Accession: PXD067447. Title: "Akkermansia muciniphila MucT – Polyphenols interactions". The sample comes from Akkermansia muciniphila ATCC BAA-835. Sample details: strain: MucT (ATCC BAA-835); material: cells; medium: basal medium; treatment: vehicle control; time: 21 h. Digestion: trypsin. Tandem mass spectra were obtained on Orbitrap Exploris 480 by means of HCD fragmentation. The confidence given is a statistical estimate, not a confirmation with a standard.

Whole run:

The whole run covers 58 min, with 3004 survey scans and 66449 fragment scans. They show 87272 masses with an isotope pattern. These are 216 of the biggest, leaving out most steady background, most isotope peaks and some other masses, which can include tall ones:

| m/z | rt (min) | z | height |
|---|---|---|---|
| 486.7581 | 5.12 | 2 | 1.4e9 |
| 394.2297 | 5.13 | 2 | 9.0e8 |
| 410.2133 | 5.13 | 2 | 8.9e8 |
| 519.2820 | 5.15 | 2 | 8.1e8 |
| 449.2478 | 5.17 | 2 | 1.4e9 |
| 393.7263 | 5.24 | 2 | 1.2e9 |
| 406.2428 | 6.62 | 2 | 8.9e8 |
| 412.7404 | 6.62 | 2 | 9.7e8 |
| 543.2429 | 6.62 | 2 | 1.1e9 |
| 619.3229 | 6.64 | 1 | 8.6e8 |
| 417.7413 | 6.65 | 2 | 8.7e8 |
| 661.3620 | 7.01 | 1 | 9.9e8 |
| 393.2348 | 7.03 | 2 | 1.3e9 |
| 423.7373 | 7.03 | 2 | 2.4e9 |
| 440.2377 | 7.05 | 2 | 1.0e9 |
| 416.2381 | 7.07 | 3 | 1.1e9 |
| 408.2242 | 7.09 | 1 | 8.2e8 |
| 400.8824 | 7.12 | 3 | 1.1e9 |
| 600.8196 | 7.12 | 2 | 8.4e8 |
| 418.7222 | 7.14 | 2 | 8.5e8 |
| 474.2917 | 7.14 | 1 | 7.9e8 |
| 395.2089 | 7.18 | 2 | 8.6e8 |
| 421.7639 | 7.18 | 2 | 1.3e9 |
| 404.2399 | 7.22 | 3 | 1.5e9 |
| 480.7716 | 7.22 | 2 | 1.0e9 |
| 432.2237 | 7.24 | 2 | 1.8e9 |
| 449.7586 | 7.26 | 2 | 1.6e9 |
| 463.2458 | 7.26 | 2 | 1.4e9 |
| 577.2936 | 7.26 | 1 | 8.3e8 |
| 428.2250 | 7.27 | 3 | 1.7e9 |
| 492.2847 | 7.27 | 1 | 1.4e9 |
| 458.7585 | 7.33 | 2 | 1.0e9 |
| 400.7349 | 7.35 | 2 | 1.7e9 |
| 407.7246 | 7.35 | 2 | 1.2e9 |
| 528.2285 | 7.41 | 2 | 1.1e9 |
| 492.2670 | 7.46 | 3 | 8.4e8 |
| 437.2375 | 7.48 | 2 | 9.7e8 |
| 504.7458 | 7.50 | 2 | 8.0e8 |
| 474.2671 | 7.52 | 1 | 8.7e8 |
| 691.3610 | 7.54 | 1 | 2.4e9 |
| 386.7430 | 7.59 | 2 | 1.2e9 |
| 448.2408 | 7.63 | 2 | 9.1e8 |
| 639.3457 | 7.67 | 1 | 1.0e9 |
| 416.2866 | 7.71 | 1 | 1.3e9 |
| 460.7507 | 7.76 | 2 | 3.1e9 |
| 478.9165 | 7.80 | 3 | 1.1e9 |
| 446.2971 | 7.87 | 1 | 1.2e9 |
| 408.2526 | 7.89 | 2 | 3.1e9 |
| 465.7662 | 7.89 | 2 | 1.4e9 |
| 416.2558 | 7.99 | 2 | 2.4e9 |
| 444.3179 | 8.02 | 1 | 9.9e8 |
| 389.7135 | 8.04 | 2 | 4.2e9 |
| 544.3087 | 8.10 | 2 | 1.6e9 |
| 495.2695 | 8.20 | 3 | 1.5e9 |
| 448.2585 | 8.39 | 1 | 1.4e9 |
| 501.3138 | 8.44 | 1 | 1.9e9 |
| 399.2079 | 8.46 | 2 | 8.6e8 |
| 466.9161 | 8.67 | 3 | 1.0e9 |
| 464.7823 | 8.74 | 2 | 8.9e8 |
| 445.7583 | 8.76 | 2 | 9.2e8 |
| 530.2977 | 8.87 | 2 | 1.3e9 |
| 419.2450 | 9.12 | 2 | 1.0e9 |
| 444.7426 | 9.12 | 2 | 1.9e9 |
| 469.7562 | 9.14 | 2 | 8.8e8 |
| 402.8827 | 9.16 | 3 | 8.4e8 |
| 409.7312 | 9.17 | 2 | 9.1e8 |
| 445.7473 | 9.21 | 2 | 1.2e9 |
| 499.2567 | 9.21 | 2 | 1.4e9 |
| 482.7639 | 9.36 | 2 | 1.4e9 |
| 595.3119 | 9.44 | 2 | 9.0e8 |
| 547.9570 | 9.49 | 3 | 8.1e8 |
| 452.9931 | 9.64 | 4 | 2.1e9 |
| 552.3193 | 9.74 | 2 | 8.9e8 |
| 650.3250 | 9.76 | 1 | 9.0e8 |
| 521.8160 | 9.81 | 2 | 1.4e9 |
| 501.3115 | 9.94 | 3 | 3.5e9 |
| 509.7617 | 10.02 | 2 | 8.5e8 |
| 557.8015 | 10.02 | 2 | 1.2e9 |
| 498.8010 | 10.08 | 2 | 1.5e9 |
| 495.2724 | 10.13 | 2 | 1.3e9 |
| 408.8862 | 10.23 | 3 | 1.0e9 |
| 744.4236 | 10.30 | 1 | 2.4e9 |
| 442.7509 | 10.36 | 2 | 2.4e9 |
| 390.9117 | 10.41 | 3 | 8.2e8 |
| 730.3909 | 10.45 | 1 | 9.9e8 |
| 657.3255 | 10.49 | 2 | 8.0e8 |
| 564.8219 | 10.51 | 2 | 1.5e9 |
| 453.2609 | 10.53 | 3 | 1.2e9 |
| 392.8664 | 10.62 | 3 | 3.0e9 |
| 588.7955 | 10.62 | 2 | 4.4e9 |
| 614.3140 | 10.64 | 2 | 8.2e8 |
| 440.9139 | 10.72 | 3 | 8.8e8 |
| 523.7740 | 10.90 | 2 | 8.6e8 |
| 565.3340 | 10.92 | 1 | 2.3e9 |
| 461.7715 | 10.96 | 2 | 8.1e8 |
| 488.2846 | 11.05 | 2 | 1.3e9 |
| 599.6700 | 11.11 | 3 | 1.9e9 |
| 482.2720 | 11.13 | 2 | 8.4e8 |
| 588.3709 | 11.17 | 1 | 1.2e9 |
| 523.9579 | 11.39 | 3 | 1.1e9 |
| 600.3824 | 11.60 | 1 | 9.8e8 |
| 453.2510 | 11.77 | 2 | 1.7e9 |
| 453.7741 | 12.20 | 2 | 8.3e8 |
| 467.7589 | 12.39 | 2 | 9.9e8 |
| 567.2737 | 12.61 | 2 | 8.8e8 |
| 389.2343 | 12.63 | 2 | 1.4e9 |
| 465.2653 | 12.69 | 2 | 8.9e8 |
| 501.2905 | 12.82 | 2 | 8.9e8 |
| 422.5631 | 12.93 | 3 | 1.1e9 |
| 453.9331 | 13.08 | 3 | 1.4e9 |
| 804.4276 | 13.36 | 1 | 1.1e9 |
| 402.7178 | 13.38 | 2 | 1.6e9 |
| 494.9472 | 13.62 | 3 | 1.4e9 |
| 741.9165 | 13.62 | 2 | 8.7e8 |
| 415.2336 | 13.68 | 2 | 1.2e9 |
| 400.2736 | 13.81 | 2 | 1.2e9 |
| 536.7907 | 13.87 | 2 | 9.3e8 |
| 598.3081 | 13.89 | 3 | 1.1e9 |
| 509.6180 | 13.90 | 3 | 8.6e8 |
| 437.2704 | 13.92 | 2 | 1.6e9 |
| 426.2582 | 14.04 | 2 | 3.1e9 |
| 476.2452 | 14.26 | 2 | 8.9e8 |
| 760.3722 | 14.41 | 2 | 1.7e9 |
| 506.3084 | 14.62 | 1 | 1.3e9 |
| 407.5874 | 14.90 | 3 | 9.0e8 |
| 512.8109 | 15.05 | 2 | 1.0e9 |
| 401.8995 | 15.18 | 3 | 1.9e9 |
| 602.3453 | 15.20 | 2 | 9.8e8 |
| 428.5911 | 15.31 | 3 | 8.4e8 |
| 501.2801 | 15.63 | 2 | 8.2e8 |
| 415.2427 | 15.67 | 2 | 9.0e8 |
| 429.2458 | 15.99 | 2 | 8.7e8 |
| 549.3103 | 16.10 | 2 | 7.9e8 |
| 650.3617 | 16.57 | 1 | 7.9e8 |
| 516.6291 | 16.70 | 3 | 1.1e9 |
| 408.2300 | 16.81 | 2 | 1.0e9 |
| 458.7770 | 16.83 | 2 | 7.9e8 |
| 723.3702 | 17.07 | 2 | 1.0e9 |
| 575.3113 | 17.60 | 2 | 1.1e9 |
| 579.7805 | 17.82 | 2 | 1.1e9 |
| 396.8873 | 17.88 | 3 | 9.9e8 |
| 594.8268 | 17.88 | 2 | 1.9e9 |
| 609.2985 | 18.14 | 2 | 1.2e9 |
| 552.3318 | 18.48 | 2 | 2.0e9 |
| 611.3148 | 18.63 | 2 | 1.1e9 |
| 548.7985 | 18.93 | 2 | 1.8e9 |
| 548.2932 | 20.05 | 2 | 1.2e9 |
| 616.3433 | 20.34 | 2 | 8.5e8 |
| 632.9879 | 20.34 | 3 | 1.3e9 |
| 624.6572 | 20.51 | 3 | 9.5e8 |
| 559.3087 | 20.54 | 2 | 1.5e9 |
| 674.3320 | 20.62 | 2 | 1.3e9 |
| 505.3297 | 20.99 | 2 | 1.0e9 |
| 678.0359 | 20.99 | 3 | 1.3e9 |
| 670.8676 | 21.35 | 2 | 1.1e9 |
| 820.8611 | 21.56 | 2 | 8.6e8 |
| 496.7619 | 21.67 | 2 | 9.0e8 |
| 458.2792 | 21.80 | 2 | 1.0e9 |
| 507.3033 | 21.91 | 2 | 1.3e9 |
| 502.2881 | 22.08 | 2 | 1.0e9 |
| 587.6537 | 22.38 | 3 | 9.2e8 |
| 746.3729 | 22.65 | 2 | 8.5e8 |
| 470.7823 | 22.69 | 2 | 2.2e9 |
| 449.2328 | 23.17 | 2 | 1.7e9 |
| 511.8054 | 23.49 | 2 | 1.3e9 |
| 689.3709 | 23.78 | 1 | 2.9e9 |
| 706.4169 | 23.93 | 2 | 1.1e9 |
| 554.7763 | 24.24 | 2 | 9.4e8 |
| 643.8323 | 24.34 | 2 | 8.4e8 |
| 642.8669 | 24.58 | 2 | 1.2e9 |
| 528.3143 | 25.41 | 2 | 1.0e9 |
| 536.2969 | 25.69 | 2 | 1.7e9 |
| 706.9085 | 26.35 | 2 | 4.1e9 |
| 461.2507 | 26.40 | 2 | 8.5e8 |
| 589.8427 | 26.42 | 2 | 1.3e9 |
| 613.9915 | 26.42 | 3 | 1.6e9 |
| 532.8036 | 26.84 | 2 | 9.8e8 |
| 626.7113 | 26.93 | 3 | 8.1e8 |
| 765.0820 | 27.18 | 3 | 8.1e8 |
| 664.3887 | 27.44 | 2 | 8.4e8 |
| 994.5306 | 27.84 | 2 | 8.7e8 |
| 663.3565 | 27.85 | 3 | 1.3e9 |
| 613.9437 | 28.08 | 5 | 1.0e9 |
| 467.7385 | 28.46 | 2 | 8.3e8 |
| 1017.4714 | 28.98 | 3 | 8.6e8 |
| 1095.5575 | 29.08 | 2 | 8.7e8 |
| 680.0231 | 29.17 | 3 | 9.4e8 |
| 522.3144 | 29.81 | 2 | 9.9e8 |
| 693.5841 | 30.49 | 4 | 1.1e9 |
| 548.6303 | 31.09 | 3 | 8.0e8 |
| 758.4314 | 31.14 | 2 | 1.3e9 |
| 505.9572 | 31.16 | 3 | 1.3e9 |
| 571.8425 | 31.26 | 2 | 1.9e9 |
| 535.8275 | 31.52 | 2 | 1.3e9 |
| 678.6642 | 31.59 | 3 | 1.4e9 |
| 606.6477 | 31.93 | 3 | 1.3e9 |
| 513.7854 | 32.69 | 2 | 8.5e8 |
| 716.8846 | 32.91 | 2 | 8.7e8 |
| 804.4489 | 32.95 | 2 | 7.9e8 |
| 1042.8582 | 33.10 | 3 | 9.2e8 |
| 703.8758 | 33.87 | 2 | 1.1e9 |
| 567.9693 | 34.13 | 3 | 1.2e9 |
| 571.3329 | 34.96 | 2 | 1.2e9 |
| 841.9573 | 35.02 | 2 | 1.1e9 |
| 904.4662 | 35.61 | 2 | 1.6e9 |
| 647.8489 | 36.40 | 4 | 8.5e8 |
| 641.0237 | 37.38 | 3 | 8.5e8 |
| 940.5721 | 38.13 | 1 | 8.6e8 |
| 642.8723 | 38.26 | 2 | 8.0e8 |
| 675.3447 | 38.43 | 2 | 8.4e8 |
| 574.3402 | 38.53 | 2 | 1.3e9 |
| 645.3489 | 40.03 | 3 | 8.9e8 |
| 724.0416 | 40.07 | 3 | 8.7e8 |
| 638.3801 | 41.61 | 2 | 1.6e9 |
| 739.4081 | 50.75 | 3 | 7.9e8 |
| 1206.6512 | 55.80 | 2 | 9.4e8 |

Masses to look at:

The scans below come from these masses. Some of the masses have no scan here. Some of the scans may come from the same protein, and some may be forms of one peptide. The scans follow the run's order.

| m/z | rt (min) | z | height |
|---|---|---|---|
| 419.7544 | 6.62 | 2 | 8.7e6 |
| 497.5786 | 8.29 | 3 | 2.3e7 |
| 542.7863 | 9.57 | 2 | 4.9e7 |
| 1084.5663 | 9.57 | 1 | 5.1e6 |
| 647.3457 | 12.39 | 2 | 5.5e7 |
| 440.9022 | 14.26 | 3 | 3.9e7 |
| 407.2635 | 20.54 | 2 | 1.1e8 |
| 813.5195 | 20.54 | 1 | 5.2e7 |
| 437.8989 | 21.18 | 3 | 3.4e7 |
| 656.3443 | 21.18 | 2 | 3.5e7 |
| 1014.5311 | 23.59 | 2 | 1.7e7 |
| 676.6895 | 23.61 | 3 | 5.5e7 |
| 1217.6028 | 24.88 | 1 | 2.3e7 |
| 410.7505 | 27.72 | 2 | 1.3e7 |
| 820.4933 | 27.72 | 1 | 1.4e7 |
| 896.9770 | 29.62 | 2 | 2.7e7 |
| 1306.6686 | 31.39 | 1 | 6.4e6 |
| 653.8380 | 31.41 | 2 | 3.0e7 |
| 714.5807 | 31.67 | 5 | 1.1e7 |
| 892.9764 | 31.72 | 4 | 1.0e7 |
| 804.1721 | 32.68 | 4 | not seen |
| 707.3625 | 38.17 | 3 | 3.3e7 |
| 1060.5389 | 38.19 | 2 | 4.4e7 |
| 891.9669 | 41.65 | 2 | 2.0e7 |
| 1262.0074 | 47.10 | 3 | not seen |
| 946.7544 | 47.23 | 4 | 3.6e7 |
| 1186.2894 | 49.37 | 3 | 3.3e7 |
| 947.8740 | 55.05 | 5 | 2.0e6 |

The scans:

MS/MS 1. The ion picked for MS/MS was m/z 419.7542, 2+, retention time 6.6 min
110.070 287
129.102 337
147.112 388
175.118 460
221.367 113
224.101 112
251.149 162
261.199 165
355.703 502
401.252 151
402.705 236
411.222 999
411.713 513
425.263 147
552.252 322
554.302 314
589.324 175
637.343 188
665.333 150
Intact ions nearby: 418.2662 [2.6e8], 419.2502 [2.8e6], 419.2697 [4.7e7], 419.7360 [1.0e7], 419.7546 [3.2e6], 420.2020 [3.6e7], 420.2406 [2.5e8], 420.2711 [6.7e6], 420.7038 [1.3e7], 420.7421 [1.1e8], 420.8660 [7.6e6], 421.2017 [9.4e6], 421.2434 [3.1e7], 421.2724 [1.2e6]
Interpreted peaks: none made
Sequences that fit: no peptide assigned

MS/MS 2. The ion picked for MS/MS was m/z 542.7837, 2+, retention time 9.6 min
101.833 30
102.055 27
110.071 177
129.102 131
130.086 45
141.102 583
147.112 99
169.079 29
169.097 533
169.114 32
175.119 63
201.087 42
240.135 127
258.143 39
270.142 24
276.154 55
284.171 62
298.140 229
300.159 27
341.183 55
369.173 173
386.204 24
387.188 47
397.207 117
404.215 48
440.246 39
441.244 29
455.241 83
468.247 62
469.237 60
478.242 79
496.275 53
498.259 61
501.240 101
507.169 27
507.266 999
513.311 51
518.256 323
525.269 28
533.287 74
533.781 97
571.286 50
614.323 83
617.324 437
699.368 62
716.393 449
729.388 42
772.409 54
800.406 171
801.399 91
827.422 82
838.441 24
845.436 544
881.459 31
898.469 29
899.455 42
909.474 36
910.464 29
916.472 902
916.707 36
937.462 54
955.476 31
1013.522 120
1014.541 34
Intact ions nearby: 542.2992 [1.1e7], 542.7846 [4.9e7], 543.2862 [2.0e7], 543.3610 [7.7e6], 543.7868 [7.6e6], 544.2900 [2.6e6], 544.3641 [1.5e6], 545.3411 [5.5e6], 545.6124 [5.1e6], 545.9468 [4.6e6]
Interpreted peaks: 147.112 y1, 276.154 y2, 404.215 y3, 518.256 y4, 617.324 y5, 716.393 y6, 845.436 y7, 916.472 y8, 1013.522 y9, 507.266 y9 2+, 169.097 b2, 240.135 b3, 369.173 b4, 468.247 b5, 129.102 y1-H2O, 130.086 y1-NH3, 258.143 y2-H2O, 386.204 y3-H2O, 387.188 y3-NH3, 300.159 y5-H2O 2+, 699.368 y6-NH3, 827.422 y7-H2O, 898.469 y8-H2O, 498.259 y9-H2O 2+, 141.102 a2, 341.183 a4, 440.246 a5, 533.781 prec-H2O 2+, 201.087 internal AE, 298.140 internal PAE, 397.207 internal PAEV, 441.244 internal VVNQ, 496.275 internal PAEVV, 102.055 Imm-E
Sequences that fit:
- APAEVVNQEK | 99%
Protein: Valine--tRNA ligase (valS, B2UMS7)
Probable co-eluting peptide: VREGEPLGAR, 2+, precursor 542.30. Ions: 175.119 y1, 513.311 y5, 571.286 b5, 838.441 b8, 909.474 b9

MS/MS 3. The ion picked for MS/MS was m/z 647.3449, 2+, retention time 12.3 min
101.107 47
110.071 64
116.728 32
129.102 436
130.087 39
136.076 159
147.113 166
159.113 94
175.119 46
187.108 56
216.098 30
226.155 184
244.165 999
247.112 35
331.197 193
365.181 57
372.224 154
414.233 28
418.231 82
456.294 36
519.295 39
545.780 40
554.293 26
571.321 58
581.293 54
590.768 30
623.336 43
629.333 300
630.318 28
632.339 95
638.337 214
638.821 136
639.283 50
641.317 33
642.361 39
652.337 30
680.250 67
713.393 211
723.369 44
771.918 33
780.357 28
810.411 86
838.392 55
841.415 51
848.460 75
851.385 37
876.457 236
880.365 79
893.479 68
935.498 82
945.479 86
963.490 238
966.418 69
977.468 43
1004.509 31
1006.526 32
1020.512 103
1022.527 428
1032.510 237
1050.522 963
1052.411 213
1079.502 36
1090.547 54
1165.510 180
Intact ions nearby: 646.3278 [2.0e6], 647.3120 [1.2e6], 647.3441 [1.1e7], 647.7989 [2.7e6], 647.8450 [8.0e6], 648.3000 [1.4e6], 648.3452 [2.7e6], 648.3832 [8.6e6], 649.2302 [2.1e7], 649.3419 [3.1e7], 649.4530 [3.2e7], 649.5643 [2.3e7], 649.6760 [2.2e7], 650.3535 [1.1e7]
Interpreted peaks: 147.113 y1, 244.165 y2, 331.197 y3, 418.231 y4, 581.293 y5, 652.337 y6, 723.369 y7, 838.392 y8, 554.293 y10 2+, 187.108 b2, 456.294 b4, 571.321 b5, 642.361 b6, 713.393 b7, 876.457 b8, 963.490 b9, 1050.522 b10, 129.102 y1-H2O, 130.087 y1-NH3, 226.155 y2-H2O, 977.468 y9-NH3, 1090.547 y10-NH3, 545.780 y10-NH3 2+, 945.479 b9-H2O, 1032.510 b10-H2O, 159.113 a2, 848.460 a8, 935.498 a9, 1022.527 a10, 638.337 prec-H2O 2+, 101.107 Imm-K, 136.076 Imm-Y
Sequences that fit:
- SVIRDAAYSSPK | 99%
Protein: Valine--tRNA ligase (valS, B2UMS7)

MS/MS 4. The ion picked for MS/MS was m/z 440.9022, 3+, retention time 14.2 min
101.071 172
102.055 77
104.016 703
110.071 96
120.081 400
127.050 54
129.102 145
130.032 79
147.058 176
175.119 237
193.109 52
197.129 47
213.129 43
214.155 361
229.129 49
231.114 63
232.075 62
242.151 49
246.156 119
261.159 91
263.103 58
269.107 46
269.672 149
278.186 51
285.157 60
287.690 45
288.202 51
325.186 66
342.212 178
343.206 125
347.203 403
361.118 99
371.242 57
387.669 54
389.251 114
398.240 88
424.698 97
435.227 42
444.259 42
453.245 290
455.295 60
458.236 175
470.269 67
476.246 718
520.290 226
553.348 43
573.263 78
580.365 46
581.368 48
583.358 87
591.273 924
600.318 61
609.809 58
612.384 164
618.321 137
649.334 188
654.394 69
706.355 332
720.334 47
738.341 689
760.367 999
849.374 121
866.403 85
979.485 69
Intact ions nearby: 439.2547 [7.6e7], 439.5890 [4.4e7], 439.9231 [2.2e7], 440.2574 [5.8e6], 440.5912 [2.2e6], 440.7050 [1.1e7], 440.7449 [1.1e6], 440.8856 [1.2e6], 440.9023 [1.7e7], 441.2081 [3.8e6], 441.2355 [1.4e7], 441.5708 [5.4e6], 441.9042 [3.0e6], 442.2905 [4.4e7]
Interpreted peaks: none made
Sequences that fit: unidentified

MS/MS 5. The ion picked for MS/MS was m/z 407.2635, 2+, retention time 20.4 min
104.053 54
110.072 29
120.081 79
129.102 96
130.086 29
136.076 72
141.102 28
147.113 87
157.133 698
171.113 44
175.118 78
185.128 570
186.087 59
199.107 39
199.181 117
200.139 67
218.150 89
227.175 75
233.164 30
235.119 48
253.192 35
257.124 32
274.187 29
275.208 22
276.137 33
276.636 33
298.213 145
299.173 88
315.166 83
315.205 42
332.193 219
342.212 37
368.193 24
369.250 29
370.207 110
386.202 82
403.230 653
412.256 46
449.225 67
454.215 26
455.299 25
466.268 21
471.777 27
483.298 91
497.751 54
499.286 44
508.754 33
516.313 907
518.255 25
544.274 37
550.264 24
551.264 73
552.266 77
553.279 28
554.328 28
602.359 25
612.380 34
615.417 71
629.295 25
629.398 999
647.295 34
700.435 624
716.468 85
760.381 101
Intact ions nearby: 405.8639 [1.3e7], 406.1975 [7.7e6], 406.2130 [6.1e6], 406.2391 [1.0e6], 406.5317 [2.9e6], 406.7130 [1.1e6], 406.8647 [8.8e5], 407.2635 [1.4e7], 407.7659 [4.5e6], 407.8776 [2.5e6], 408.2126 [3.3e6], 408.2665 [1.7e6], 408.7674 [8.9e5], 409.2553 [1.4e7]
Interpreted peaks: 147.113 y1, 218.150 y2, 332.193 y3, 403.230 y4, 516.313 y5, 629.398 y6, 315.205 y6 2+, 700.435 y7, 185.128 b2, 298.213 b3, 129.102 y1-H2O, 130.086 y1-NH3, 200.139 y2-H2O, 315.166 y3-NH3, 386.202 y4-NH3, 499.286 y5-NH3, 342.212 y7-NH3 2+, 157.133 a2, 186.087 internal AN, 199.181 internal IL-CO, 227.175 internal IL, 257.124 internal ANA, 299.173 internal LAN, 369.250 internal AILA, 370.207 internal LANA, 412.256 internal ILAN
Sequences that fit:
- LAILANAK | 99%
Protein: Valine--tRNA ligase (valS, B2UMS7)

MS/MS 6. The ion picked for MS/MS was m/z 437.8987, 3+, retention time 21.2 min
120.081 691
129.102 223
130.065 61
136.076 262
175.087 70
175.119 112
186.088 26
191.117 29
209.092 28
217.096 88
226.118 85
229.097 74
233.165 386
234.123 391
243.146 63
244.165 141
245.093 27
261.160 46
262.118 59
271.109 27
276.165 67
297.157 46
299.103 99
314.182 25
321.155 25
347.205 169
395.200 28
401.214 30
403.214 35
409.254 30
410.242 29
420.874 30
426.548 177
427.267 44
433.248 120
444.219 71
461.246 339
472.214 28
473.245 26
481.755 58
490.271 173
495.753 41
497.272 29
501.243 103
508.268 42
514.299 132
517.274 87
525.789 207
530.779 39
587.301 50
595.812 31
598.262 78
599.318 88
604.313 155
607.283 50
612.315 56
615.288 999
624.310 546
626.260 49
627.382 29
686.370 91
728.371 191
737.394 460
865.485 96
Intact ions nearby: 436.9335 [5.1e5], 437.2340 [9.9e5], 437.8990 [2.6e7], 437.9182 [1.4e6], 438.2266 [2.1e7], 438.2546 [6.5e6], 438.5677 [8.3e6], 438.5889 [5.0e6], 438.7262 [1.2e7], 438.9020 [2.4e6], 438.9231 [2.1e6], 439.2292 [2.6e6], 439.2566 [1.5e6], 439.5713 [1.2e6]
Interpreted peaks: 175.119 y1, 276.165 y2, 347.205 y3, 461.246 y4, 624.310 y5, 737.394 y6, 865.485 y7, 433.248 y7 2+, 490.271 y8 2+, 525.789 y9 2+, 599.318 y10 2+, 262.118 b2, 444.219 y4-NH3, 607.283 y5-NH3, 481.755 y8-NH3 2+, 517.274 y9-NH3 2+, 245.093 b2-NH3, 234.123 a2, 186.088 internal AN, 243.146 internal NK, 314.182 internal ANK, 427.267 internal ANKL, 120.081 Imm-F, 136.076 Imm-Y
Sequences that fit:
- NFANKLYNATR | 99%
Protein: Valine--tRNA ligase (valS, B2UMS7)
Probable co-eluting peptide: KTGNILVEVDPK, 3+, precursor 438.25. Ions: 244.165 y2, 401.214 b4, 514.299 b5, 587.301 y5, 627.382 b6, 686.370 y6

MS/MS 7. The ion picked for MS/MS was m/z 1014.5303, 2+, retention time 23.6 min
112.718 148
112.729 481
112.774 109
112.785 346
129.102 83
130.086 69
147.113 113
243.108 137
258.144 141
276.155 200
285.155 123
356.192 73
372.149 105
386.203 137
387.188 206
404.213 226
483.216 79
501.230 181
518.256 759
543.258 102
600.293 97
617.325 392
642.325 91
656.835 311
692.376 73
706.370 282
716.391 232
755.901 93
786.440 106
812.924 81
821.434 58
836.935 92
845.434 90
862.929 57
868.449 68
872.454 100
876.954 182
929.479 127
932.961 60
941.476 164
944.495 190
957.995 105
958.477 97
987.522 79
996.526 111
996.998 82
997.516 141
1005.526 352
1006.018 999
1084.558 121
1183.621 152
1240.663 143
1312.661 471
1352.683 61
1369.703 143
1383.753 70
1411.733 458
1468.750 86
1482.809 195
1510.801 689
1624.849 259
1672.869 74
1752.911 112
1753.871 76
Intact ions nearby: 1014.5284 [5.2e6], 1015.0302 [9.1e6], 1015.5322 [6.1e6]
Against scan 2, the neutral mass is about 943.49 Da heavier. Shared peaks include scan 2's y1, y2, y3, y4, y5, y6 and y7. Moved by the same mass: that scan's b3 to 1183.621 (b12 here), b4 to 1312.661 (b13 here), b5 to 1411.733 (b14 here).
Interpreted peaks: 147.113 y1, 276.155 y2, 404.213 y3, 518.256 y4, 617.325 y5, 716.391 y6, 845.434 y7, 1084.558 y10, 1240.663 y11, 1369.703 y12, 1672.869 y15, 836.935 y15 2+, 872.454 y16 2+, 929.479 y17 2+, 957.995 y18 2+, 285.155 b3, 356.192 b4, 944.495 b9, 1183.621 b12, 1312.661 b13, 656.835 b13 2+, 1411.733 b14, 706.370 b14 2+, 1510.801 b15, 755.901 b15 2+, 1624.849 b16, 812.924 b16 2+, 1752.911 b17, 876.954 b17 2+, 941.476 b18 2+, 129.102 y1-H2O, 130.086 y1-NH3, 258.144 y2-H2O, 386.203 y3-H2O, 387.188 y3-NH3, 501.230 y4-NH3, 600.293 y5-NH3, 1352.683 y12-NH3, 543.258 b6-NH3, 642.325 b7-NH3, 997.516 b10-H2O, 868.449 b17-NH3 2+, 932.961 b18-NH3 2+, 1482.809 a15, 1005.526 prec-H2O 2+, 1006.018 prec-NH3 2+, 243.108 internal NQ, 372.149 internal NQE
Sequences that fit:
- LGNAGFVERAPAEVVNQEK | 99%
Protein: Valine--tRNA ligase (valS, B2UMS7)

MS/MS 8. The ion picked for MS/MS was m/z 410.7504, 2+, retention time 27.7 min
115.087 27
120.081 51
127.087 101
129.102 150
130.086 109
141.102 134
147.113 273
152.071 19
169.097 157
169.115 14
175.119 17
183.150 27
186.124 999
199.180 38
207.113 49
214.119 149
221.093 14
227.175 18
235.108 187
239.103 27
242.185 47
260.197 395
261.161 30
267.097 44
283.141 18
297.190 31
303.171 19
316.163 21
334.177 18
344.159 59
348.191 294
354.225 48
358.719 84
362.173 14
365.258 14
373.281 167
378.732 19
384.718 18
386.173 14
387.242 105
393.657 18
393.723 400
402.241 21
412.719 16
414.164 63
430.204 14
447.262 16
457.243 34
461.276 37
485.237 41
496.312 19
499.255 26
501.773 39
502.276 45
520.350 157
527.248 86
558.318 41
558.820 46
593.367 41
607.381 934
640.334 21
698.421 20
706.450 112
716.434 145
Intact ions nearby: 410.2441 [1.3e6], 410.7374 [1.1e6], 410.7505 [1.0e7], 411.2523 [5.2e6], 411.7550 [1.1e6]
Interpreted peaks: 147.113 y1, 260.197 y2, 373.281 y3, 520.350 y4, 607.381 y5, 706.450 y6, 214.119 b2, 129.102 y1-H2O, 130.086 y1-NH3, 242.185 y2-H2O, 283.141 b3-H2O, 430.204 b4-H2O, 186.124 a2, 402.241 prec-NH3 2+, 199.180 internal IL-CO, 207.113 internal SF-CO, 227.175 internal IL, 235.108 internal SF, 261.161 internal FI, 316.163 internal VSF-H2O, 334.177 internal VSF, 348.191 internal SFI, 447.262 internal VSFI, 461.276 internal SFIL, 120.081 Imm-F
Sequences that fit:
- NVSFILK | 99%
Protein: Valine--tRNA ligase (valS, B2UMS7)

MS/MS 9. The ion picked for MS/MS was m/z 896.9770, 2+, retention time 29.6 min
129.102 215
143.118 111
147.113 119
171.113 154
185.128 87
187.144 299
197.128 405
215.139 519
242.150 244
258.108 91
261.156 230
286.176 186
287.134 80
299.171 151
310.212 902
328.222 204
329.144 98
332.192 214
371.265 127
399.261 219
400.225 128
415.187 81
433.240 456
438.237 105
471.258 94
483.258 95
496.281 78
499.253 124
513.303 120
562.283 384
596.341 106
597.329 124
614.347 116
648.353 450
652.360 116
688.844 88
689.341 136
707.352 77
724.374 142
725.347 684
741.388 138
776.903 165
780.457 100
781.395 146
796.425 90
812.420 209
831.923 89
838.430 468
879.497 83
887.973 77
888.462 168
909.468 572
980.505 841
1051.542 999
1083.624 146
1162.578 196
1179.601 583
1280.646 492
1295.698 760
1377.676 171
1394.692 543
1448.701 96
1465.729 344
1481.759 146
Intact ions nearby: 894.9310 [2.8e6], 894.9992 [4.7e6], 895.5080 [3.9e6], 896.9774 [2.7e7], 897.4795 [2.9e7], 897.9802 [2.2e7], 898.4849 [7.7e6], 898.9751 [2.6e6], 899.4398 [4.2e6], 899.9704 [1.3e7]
Interpreted peaks: 147.113 y1, 261.156 y2, 332.192 y3, 433.240 y4, 562.283 y5, 725.347 y6, 838.430 y7, 909.468 y8, 980.505 y9, 1051.542 y10, 1179.601 y11, 1280.646 y12, 1394.692 y13, 1465.729 y14, 215.139 b2, 328.222 b3, 399.261 b4, 513.303 b5, 614.347 b6, 129.102 y1-H2O, 1162.578 y11-NH3, 1377.676 y13-NH3, 688.844 y13-H2O 2+, 689.341 y13-NH3 2+, 1448.701 y14-NH3, 781.395 y15-NH3 2+, 831.923 y16-NH3 2+, 197.128 b2-H2O, 310.212 b3-H2O, 496.281 b5-NH3, 596.341 b6-H2O, 597.329 b6-NH3, 796.425 b8-NH3, 187.144 a2, 371.265 a4, 887.973 prec-H2O 2+, 888.462 prec-NH3 2+, 185.128 internal LA, 286.176 internal TLA, 287.134 internal ANT, 299.171 internal LAN
Sequences that fit:
- ITLANTQAAALYETANK | 99%
Protein: Valine--tRNA ligase (valS, B2UMS7)
Probable co-eluting peptide: AVAAGEPDGFVKTLYGAK, 2+, precursor 897.48. Ions: 171.113 b2, 242.150 b3, 438.237 y4, 499.253 b6, 780.457 y7, 1083.624 y10, 1295.698 y12, 1481.759 y14

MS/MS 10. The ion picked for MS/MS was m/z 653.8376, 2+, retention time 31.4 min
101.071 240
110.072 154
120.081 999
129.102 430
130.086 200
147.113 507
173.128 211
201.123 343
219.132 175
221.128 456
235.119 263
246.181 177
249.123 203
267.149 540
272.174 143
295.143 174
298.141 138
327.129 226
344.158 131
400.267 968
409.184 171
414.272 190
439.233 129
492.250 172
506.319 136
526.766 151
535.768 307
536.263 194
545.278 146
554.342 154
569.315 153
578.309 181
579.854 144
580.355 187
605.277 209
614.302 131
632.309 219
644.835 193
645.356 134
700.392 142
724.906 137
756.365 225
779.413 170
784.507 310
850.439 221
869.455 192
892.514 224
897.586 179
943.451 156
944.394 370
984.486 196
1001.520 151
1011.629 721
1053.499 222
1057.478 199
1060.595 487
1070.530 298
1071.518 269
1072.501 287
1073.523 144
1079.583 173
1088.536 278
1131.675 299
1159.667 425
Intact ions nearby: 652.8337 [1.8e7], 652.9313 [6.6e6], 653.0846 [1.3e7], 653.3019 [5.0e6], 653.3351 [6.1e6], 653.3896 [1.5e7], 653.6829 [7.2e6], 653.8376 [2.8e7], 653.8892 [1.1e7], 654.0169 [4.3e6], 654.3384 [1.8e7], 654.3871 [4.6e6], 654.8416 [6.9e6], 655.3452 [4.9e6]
Interpreted peaks: 219.132 y2, 850.439 y8, 344.158 b3, 1001.520 b9, 1088.536 b10, 201.123 y2-H2O, 327.129 b3-NH3, 439.233 b4-H2O, 756.365 b7-NH3, 869.455 b8-NH3, 984.486 b9-NH3, 492.250 b9-H2O 2+, 1070.530 b10-H2O, 1071.518 b10-NH3, 535.768 b10-H2O 2+, 536.263 b10-NH3 2+, 101.071 a1, 644.835 prec-H2O 2+
Sequences that fit:
- QSQLKGMLDSLS | 90%
Protein: Valine--tRNA ligase (valS, B2UMS7)
Probable co-eluting peptide: FFNLTRLPAVK, 2+, precursor 653.39. Ions: 147.113 y1, 246.181 y2, 295.143 b2, 414.272 y4, 784.507 y7, 897.586 y8, 1011.629 y9, 1060.595 b9, 1159.667 b10

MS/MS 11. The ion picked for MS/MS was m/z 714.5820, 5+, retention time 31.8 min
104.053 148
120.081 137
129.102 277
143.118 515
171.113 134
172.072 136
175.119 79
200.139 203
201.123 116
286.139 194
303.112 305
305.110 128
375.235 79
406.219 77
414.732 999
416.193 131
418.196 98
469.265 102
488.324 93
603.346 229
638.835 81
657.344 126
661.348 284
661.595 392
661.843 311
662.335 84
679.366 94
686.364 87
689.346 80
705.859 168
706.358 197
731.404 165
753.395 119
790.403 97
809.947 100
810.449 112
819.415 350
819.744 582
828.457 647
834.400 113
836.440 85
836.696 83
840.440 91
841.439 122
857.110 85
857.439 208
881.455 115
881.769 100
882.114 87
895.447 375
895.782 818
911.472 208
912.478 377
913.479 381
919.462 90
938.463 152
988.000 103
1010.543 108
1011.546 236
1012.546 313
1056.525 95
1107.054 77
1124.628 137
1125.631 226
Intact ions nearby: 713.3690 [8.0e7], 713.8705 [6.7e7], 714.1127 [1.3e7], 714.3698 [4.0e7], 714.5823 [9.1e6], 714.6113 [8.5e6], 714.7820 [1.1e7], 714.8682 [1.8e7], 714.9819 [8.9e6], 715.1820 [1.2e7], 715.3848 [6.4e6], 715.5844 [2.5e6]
Interpreted peaks: 175.119 y1, 375.235 y3, 488.324 y4, 603.346 y5, 731.404 y6, 828.457 y7, 414.732 y7 2+, 638.835 y11 2+, 809.947 y14 2+, 834.400 b7, 919.462 b16 2+, 881.455 b23 3+, 810.449 y7-H2O, 406.219 y7-NH3 2+, 200.139 a2, 120.081 Imm-F
Sequences that fit:
- NLKAEYDLSNNKNVSFILKTPHDVPQDILSR | 90%
Protein: Valine--tRNA ligase (valS, B2UMS7)
Probable co-eluting peptide: NGMLVAQDFFRK, 2+, precursor 713.37. Ions: 172.072 b2, 303.112 b3, 416.193 b4, 840.440 y6, 911.472 y7, 1010.543 y8

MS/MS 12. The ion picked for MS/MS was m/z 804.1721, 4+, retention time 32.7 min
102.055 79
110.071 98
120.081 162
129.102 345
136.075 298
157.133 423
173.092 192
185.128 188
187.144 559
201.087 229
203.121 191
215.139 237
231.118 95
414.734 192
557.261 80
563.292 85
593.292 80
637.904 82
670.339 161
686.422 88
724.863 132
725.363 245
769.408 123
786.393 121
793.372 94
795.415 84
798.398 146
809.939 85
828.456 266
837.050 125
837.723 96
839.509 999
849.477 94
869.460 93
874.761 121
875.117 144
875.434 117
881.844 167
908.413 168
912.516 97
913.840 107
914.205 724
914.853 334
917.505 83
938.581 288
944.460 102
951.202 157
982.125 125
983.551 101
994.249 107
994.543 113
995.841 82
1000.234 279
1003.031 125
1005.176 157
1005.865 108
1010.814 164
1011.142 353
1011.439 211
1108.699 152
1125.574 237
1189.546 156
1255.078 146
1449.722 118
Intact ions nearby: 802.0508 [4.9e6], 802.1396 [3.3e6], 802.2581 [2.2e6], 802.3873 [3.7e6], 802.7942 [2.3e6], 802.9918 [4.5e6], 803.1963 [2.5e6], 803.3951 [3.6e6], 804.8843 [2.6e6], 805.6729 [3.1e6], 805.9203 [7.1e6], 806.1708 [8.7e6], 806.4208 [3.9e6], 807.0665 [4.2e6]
Against scan 11, this peptide measures about 355.21 Da lighter. Recurring here: scan 11's y7, y7 2+ and y14 2+.
Interpreted peaks: 828.456 y7, 414.734 y7 2+, 809.939 y14 2+, 983.551 y17 2+, 912.516 y24 3+, 201.087 b2, 798.398 b14 2+, 173.092 a2, 102.055 Imm-E, 110.071 Imm-H, 120.081 Imm-F, 136.075 Imm-Y
Sequences that fit:
- AEYDLSNNKNVSFILKTPHDVPQDILSR | 60%
Protein: Valine--tRNA ligase (valS, B2UMS7), if the peptide is right

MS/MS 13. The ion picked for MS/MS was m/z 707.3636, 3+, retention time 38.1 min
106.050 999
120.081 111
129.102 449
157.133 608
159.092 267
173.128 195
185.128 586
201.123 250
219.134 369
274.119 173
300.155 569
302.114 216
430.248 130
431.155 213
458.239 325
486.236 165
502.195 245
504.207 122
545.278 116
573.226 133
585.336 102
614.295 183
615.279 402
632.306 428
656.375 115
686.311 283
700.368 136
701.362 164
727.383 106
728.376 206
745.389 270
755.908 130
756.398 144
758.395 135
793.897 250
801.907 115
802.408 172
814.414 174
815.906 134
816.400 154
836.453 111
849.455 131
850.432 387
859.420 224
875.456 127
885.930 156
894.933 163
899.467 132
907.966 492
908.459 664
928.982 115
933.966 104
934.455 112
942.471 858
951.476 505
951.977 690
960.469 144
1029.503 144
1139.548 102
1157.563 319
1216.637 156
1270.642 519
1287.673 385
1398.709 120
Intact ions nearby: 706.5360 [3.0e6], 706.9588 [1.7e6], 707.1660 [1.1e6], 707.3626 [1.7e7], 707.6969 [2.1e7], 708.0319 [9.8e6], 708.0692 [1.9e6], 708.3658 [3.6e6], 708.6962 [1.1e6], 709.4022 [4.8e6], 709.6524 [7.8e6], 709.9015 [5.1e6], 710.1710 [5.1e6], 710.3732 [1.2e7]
Compared with scan 10, the neutral mass is about 813.41 Da heavier. Shared peaks include that scan's y2 and y8. Moved by the same mass: scan 10's b3 to 1157.563 (b10 here).
Interpreted peaks: 106.050 y1, 219.134 y2, 850.432 y8, 185.128 b2, 300.155 b3, 486.236 b4, 615.279 b5, 686.311 b6, 814.414 b7, 942.471 b8, 1029.503 b9, 1157.563 b10, 1270.642 b11, 728.376 b13 2+, 793.897 b14 2+, 907.966 b16 2+, 951.476 b17 2+, 201.123 y2-H2O, 1139.548 b10-H2O, 157.133 a2, 458.239 a4, 701.362 prec-H2O 3+, 274.119 internal DW-CO, 302.114 internal DW, 430.248 internal LKGM, 431.155 internal DWE, 502.195 internal ADWE, 159.092 Imm-W, 951.977 b17 2+ iso1
Sequences that fit:
- LADWEAKQSQLKGMLDSLS | 99%
Protein: Valine--tRNA ligase (valS, B2UMS7)

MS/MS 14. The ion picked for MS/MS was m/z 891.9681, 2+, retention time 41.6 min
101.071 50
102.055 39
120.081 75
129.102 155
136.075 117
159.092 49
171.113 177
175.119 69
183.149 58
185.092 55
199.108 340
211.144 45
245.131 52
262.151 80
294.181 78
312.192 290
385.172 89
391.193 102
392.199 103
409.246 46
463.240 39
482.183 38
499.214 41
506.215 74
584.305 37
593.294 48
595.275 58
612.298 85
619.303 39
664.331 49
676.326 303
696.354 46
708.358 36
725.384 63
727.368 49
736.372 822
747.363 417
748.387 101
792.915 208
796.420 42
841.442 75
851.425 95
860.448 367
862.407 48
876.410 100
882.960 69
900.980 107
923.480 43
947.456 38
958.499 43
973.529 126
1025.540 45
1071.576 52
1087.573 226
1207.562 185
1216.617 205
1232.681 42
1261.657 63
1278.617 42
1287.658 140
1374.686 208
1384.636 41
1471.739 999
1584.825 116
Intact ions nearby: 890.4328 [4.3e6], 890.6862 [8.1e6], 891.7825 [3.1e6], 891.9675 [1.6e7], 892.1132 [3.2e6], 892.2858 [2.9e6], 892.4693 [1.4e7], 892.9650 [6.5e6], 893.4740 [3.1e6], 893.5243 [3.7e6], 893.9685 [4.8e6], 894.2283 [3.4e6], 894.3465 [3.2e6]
Interpreted peaks: 175.119 y1, 262.151 y2, 391.193 y3, 506.215 y4, 619.303 y5, 676.326 y6, 747.363 y7, 860.448 y8, 973.529 y9, 1087.573 y10, 1216.617 y11, 1287.658 y12, 1374.686 y13, 1471.739 y14, 736.372 y14 2+, 1584.825 y15, 792.915 y15 2+, 841.442 y16 2+, 199.108 b2, 312.192 b3, 409.246 b4, 696.354 b7, 923.480 b9, 727.368 y14-H2O 2+, 294.181 b3-H2O, 171.113 a2, 882.960 prec-H2O 2+, 183.149 internal PL-CO, 185.092 internal PS, 211.144 internal PL, 385.172 internal PSAE, 499.214 internal PSAEN, 612.298 internal PSAENL, 102.055 Imm-E
Sequences that fit:
- TPLPSAENLLAGLDESR | 99%
Protein: Valine--tRNA ligase (valS, B2UMS7)
Probable co-eluting peptide: IMFLAPYAPDAPDFSK, 2+, precursor 891.94. Ions: 245.131 b2, 392.199 b3, 593.294 y5, 664.331 y6, 876.410 y8, 1207.562 y11

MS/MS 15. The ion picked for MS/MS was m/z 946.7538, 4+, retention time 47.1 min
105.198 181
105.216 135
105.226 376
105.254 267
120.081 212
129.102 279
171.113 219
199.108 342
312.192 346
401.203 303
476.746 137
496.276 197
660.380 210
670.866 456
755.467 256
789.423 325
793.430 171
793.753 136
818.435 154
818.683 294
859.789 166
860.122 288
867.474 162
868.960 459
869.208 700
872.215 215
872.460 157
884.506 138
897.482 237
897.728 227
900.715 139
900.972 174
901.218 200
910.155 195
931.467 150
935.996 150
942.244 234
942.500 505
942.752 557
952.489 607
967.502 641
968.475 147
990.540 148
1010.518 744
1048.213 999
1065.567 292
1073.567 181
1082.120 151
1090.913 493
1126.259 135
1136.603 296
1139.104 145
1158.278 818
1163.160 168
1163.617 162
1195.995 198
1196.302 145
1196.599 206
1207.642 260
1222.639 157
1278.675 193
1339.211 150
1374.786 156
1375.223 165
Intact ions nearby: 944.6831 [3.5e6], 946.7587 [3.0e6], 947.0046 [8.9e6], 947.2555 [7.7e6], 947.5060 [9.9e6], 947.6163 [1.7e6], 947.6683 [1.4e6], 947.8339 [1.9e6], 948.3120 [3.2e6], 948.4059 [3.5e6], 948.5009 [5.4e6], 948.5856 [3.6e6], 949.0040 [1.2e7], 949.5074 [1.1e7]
Interpreted peaks: 660.380 y6, 789.423 y7, 952.489 y8, 476.746 y8 2+, 1065.567 y9, 1136.603 y10, 1207.642 y11, 1278.675 y12, 1339.211 y25 2+, 1158.278 y33 3+, 868.960 y33 4+, 199.108 b2, 312.192 b3, 496.276 b5, 1139.104 b22 2+, 1073.567 b21-NH3 2+, 171.113 a2, 942.244 prec-H2O 4+, 942.500 prec-NH3 4+, 869.208 y33 4+ iso1, 942.752 prec-NH3 4+ iso1
Sequences that fit:
- TPLPSAENLLAGLDESRITLANTQAAALYETANKAR | 90%
Protein: Valine--tRNA ligase (valS, B2UMS7)

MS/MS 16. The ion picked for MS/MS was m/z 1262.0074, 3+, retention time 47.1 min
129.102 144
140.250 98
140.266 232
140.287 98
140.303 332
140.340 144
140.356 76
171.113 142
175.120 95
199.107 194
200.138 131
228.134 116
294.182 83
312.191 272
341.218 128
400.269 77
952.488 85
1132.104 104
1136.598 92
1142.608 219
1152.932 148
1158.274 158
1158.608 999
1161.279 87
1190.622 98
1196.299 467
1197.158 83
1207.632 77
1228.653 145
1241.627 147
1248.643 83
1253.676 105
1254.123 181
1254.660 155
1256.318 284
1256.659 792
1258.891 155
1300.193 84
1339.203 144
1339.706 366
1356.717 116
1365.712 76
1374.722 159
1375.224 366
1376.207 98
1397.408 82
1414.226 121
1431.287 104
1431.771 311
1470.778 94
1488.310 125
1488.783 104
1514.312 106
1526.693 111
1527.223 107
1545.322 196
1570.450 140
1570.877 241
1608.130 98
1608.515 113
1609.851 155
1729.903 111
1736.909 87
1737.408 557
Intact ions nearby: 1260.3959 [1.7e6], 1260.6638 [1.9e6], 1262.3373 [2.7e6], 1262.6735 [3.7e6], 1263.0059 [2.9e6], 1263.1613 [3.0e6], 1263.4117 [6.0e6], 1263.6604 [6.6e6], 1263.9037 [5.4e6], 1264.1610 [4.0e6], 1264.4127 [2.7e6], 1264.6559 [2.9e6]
The same neutral mass as scan 15, at another charge and at about the same time. Recurring here: that scan's b2, b3, y8, y10, y11, y25 2+ and y33 3+.
Interpreted peaks: 175.120 y1, 952.488 y8, 1136.598 y10, 1207.632 y11, 1132.104 y21 2+, 1254.123 y23 2+, 1339.203 y25 2+, 1374.722 y26 2+, 1431.287 y27 2+, 1736.909 y33 2+, 1158.274 y33 3+, 199.107 b2, 312.191 b3, 1253.676 b24 2+, 1190.622 y11-NH3, 1365.712 y26-H2O 2+, 294.182 b3-H2O, 171.113 a2, 1256.318 prec-NH3 3+, 341.218 internal NLL, 1256.659 prec-NH3 3+ iso1, 1339.706 y25 2+ iso1, 1375.224 y26 2+ iso1
Sequences that fit:
- TPLPSAENLLAGLDESRITLANTQAAALYETANKAR | 90%
Protein: Valine--tRNA ligase (valS, B2UMS7)

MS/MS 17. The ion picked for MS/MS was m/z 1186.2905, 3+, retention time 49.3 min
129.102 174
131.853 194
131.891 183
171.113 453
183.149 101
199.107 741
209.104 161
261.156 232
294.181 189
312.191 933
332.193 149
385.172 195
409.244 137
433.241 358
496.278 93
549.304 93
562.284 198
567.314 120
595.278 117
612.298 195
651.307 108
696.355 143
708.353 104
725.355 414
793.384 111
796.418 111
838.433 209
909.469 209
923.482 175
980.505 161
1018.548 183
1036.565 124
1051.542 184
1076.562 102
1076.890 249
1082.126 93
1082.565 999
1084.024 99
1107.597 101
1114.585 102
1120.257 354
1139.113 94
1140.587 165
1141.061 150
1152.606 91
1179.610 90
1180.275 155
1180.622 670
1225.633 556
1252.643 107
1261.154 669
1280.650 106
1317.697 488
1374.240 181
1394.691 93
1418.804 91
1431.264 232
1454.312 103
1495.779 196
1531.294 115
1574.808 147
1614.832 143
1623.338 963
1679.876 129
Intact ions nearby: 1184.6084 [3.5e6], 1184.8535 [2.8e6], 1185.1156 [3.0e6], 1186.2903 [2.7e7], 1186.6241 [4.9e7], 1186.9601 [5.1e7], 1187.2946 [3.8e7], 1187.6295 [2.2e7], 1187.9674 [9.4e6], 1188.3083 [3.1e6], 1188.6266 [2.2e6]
Compared with scan 15, this peptide measures about 227.14 Da lighter. Recurring here: that scan's b2, b3, b5 and b22 2+. Shifted by that mass: scan 15's y6 to 433.241 (y4 here), y7 to 562.284 (y5 here), y8 to 725.355 (y6 here), y9 to 838.433 (y7 here), y10 to 909.469 (y8 here).
Interpreted peaks: 261.156 y2, 332.193 y3, 433.241 y4, 562.284 y5, 725.355 y6, 838.433 y7, 909.469 y8, 980.505 y9, 1051.542 y10, 1179.610 y11, 1280.650 y12, 1394.691 y13, 1679.876 y16, 1018.548 y19 2+, 1140.587 y21 2+, 1225.633 y23 2+, 1261.154 y24 2+, 1317.697 y25 2+, 1374.240 y26 2+, 1431.264 y27 2+, 1495.779 y28 2+, 1531.294 y29 2+, 1574.808 y30 2+, 1623.338 y31 2+, 1082.565 y31 3+, 1120.257 y32 3+, 1152.606 y33 3+, 199.107 b2, 312.191 b3, 409.244 b4, 496.278 b5, 567.314 b6, 696.355 b7, 923.482 b9, 1036.565 b10, 1107.597 b11, 1139.113 b22 2+, 129.102 y1-H2O, 1252.643 y24-NH3 2+, 1614.832 y31-NH3 2+, 294.181 b3-H2O, 549.304 b6-H2O, 793.384 b8-NH3, 171.113 a2, 1180.275 prec-H2O 3+, 1180.622 prec-NH3 3+, 385.172 internal PSAE, 612.298 internal PSAENL
Sequences that fit:
- TPLPSAENLLAGLDESRITLANTQAAALYETANK | 99%
Protein: Valine--tRNA ligase (valS, B2UMS7)

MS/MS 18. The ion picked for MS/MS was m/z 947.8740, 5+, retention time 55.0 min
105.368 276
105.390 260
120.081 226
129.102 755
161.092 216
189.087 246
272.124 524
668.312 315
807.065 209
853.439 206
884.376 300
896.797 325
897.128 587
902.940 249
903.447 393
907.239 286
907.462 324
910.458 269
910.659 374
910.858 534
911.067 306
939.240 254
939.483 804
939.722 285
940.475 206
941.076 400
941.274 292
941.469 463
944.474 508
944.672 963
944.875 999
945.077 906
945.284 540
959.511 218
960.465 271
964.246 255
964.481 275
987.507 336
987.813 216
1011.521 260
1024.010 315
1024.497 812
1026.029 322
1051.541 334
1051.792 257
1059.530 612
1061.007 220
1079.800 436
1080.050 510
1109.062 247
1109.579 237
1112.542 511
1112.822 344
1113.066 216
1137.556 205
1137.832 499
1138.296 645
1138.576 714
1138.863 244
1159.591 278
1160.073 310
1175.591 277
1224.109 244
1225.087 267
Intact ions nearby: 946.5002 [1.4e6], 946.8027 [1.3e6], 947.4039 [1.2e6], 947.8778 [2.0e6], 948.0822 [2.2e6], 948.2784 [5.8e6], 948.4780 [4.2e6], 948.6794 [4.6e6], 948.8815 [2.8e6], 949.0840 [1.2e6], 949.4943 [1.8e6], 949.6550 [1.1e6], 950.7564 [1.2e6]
Interpreted peaks: none made
Sequences that fit: unidentified

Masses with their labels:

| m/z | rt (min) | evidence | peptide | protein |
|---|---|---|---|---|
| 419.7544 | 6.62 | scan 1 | not assigned | - |
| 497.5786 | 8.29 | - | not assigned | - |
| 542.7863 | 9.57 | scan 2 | APAEVVNQEK | valS |
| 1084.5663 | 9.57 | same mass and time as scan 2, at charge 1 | APAEVVNQEK | valS |
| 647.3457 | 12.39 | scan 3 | SVIRDAAYSSPK | valS |
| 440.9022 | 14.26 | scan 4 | not assigned | - |
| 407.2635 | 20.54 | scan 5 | LAILANAK | valS |
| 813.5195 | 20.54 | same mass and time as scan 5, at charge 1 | LAILANAK | valS |
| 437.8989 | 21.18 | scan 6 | NFANKLYNATR | valS |
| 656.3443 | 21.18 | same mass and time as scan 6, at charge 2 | NFANKLYNATR | valS |
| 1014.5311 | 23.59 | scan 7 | LGNAGFVERAPAEVVNQEK | valS |
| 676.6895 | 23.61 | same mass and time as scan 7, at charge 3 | LGNAGFVERAPAEVVNQEK | valS |
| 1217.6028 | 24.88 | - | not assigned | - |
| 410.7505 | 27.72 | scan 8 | NVSFILK | valS |
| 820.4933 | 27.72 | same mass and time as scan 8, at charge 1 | NVSFILK | valS |
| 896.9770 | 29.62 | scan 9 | ITLANTQAAALYETANK | valS |
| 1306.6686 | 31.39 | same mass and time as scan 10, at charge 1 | QSQLKGMLDSLS | valS |
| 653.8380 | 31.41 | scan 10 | QSQLKGMLDSLS | valS |
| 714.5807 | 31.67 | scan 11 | NLKAEYDLSNNKNVSFILKTPHDVPQDILSR | valS |
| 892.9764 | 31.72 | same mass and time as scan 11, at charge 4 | NLKAEYDLSNNKNVSFILKTPHDVPQDILSR | valS |
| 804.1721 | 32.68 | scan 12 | AEYDLSNNKNVSFILKTPHDVPQDILSR (uncertain) | valS, if the peptide is right |
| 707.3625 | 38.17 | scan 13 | LADWEAKQSQLKGMLDSLS | valS |
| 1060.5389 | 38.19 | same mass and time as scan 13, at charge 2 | LADWEAKQSQLKGMLDSLS | valS |
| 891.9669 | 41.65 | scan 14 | TPLPSAENLLAGLDESR | valS |
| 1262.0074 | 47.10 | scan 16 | TPLPSAENLLAGLDESRITLANTQAAALYETANKAR | valS |
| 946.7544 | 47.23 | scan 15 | TPLPSAENLLAGLDESRITLANTQAAALYETANKAR | valS |
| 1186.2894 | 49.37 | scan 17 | TPLPSAENLLAGLDESRITLANTQAAALYETANK | valS |
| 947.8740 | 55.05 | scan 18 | not assigned | - |

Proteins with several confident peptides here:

- Scans 2, 3, 5, 6, 7, 8, 9, 10, 11, 13, 14, 15, 16 and 17: 13 peptides of Valine--tRNA ligase (valS, B2UMS7). These scans cover residues 582-592, 718-804, 851-869 and 872-890 of its 890 residues. Scan 12 may belong here too.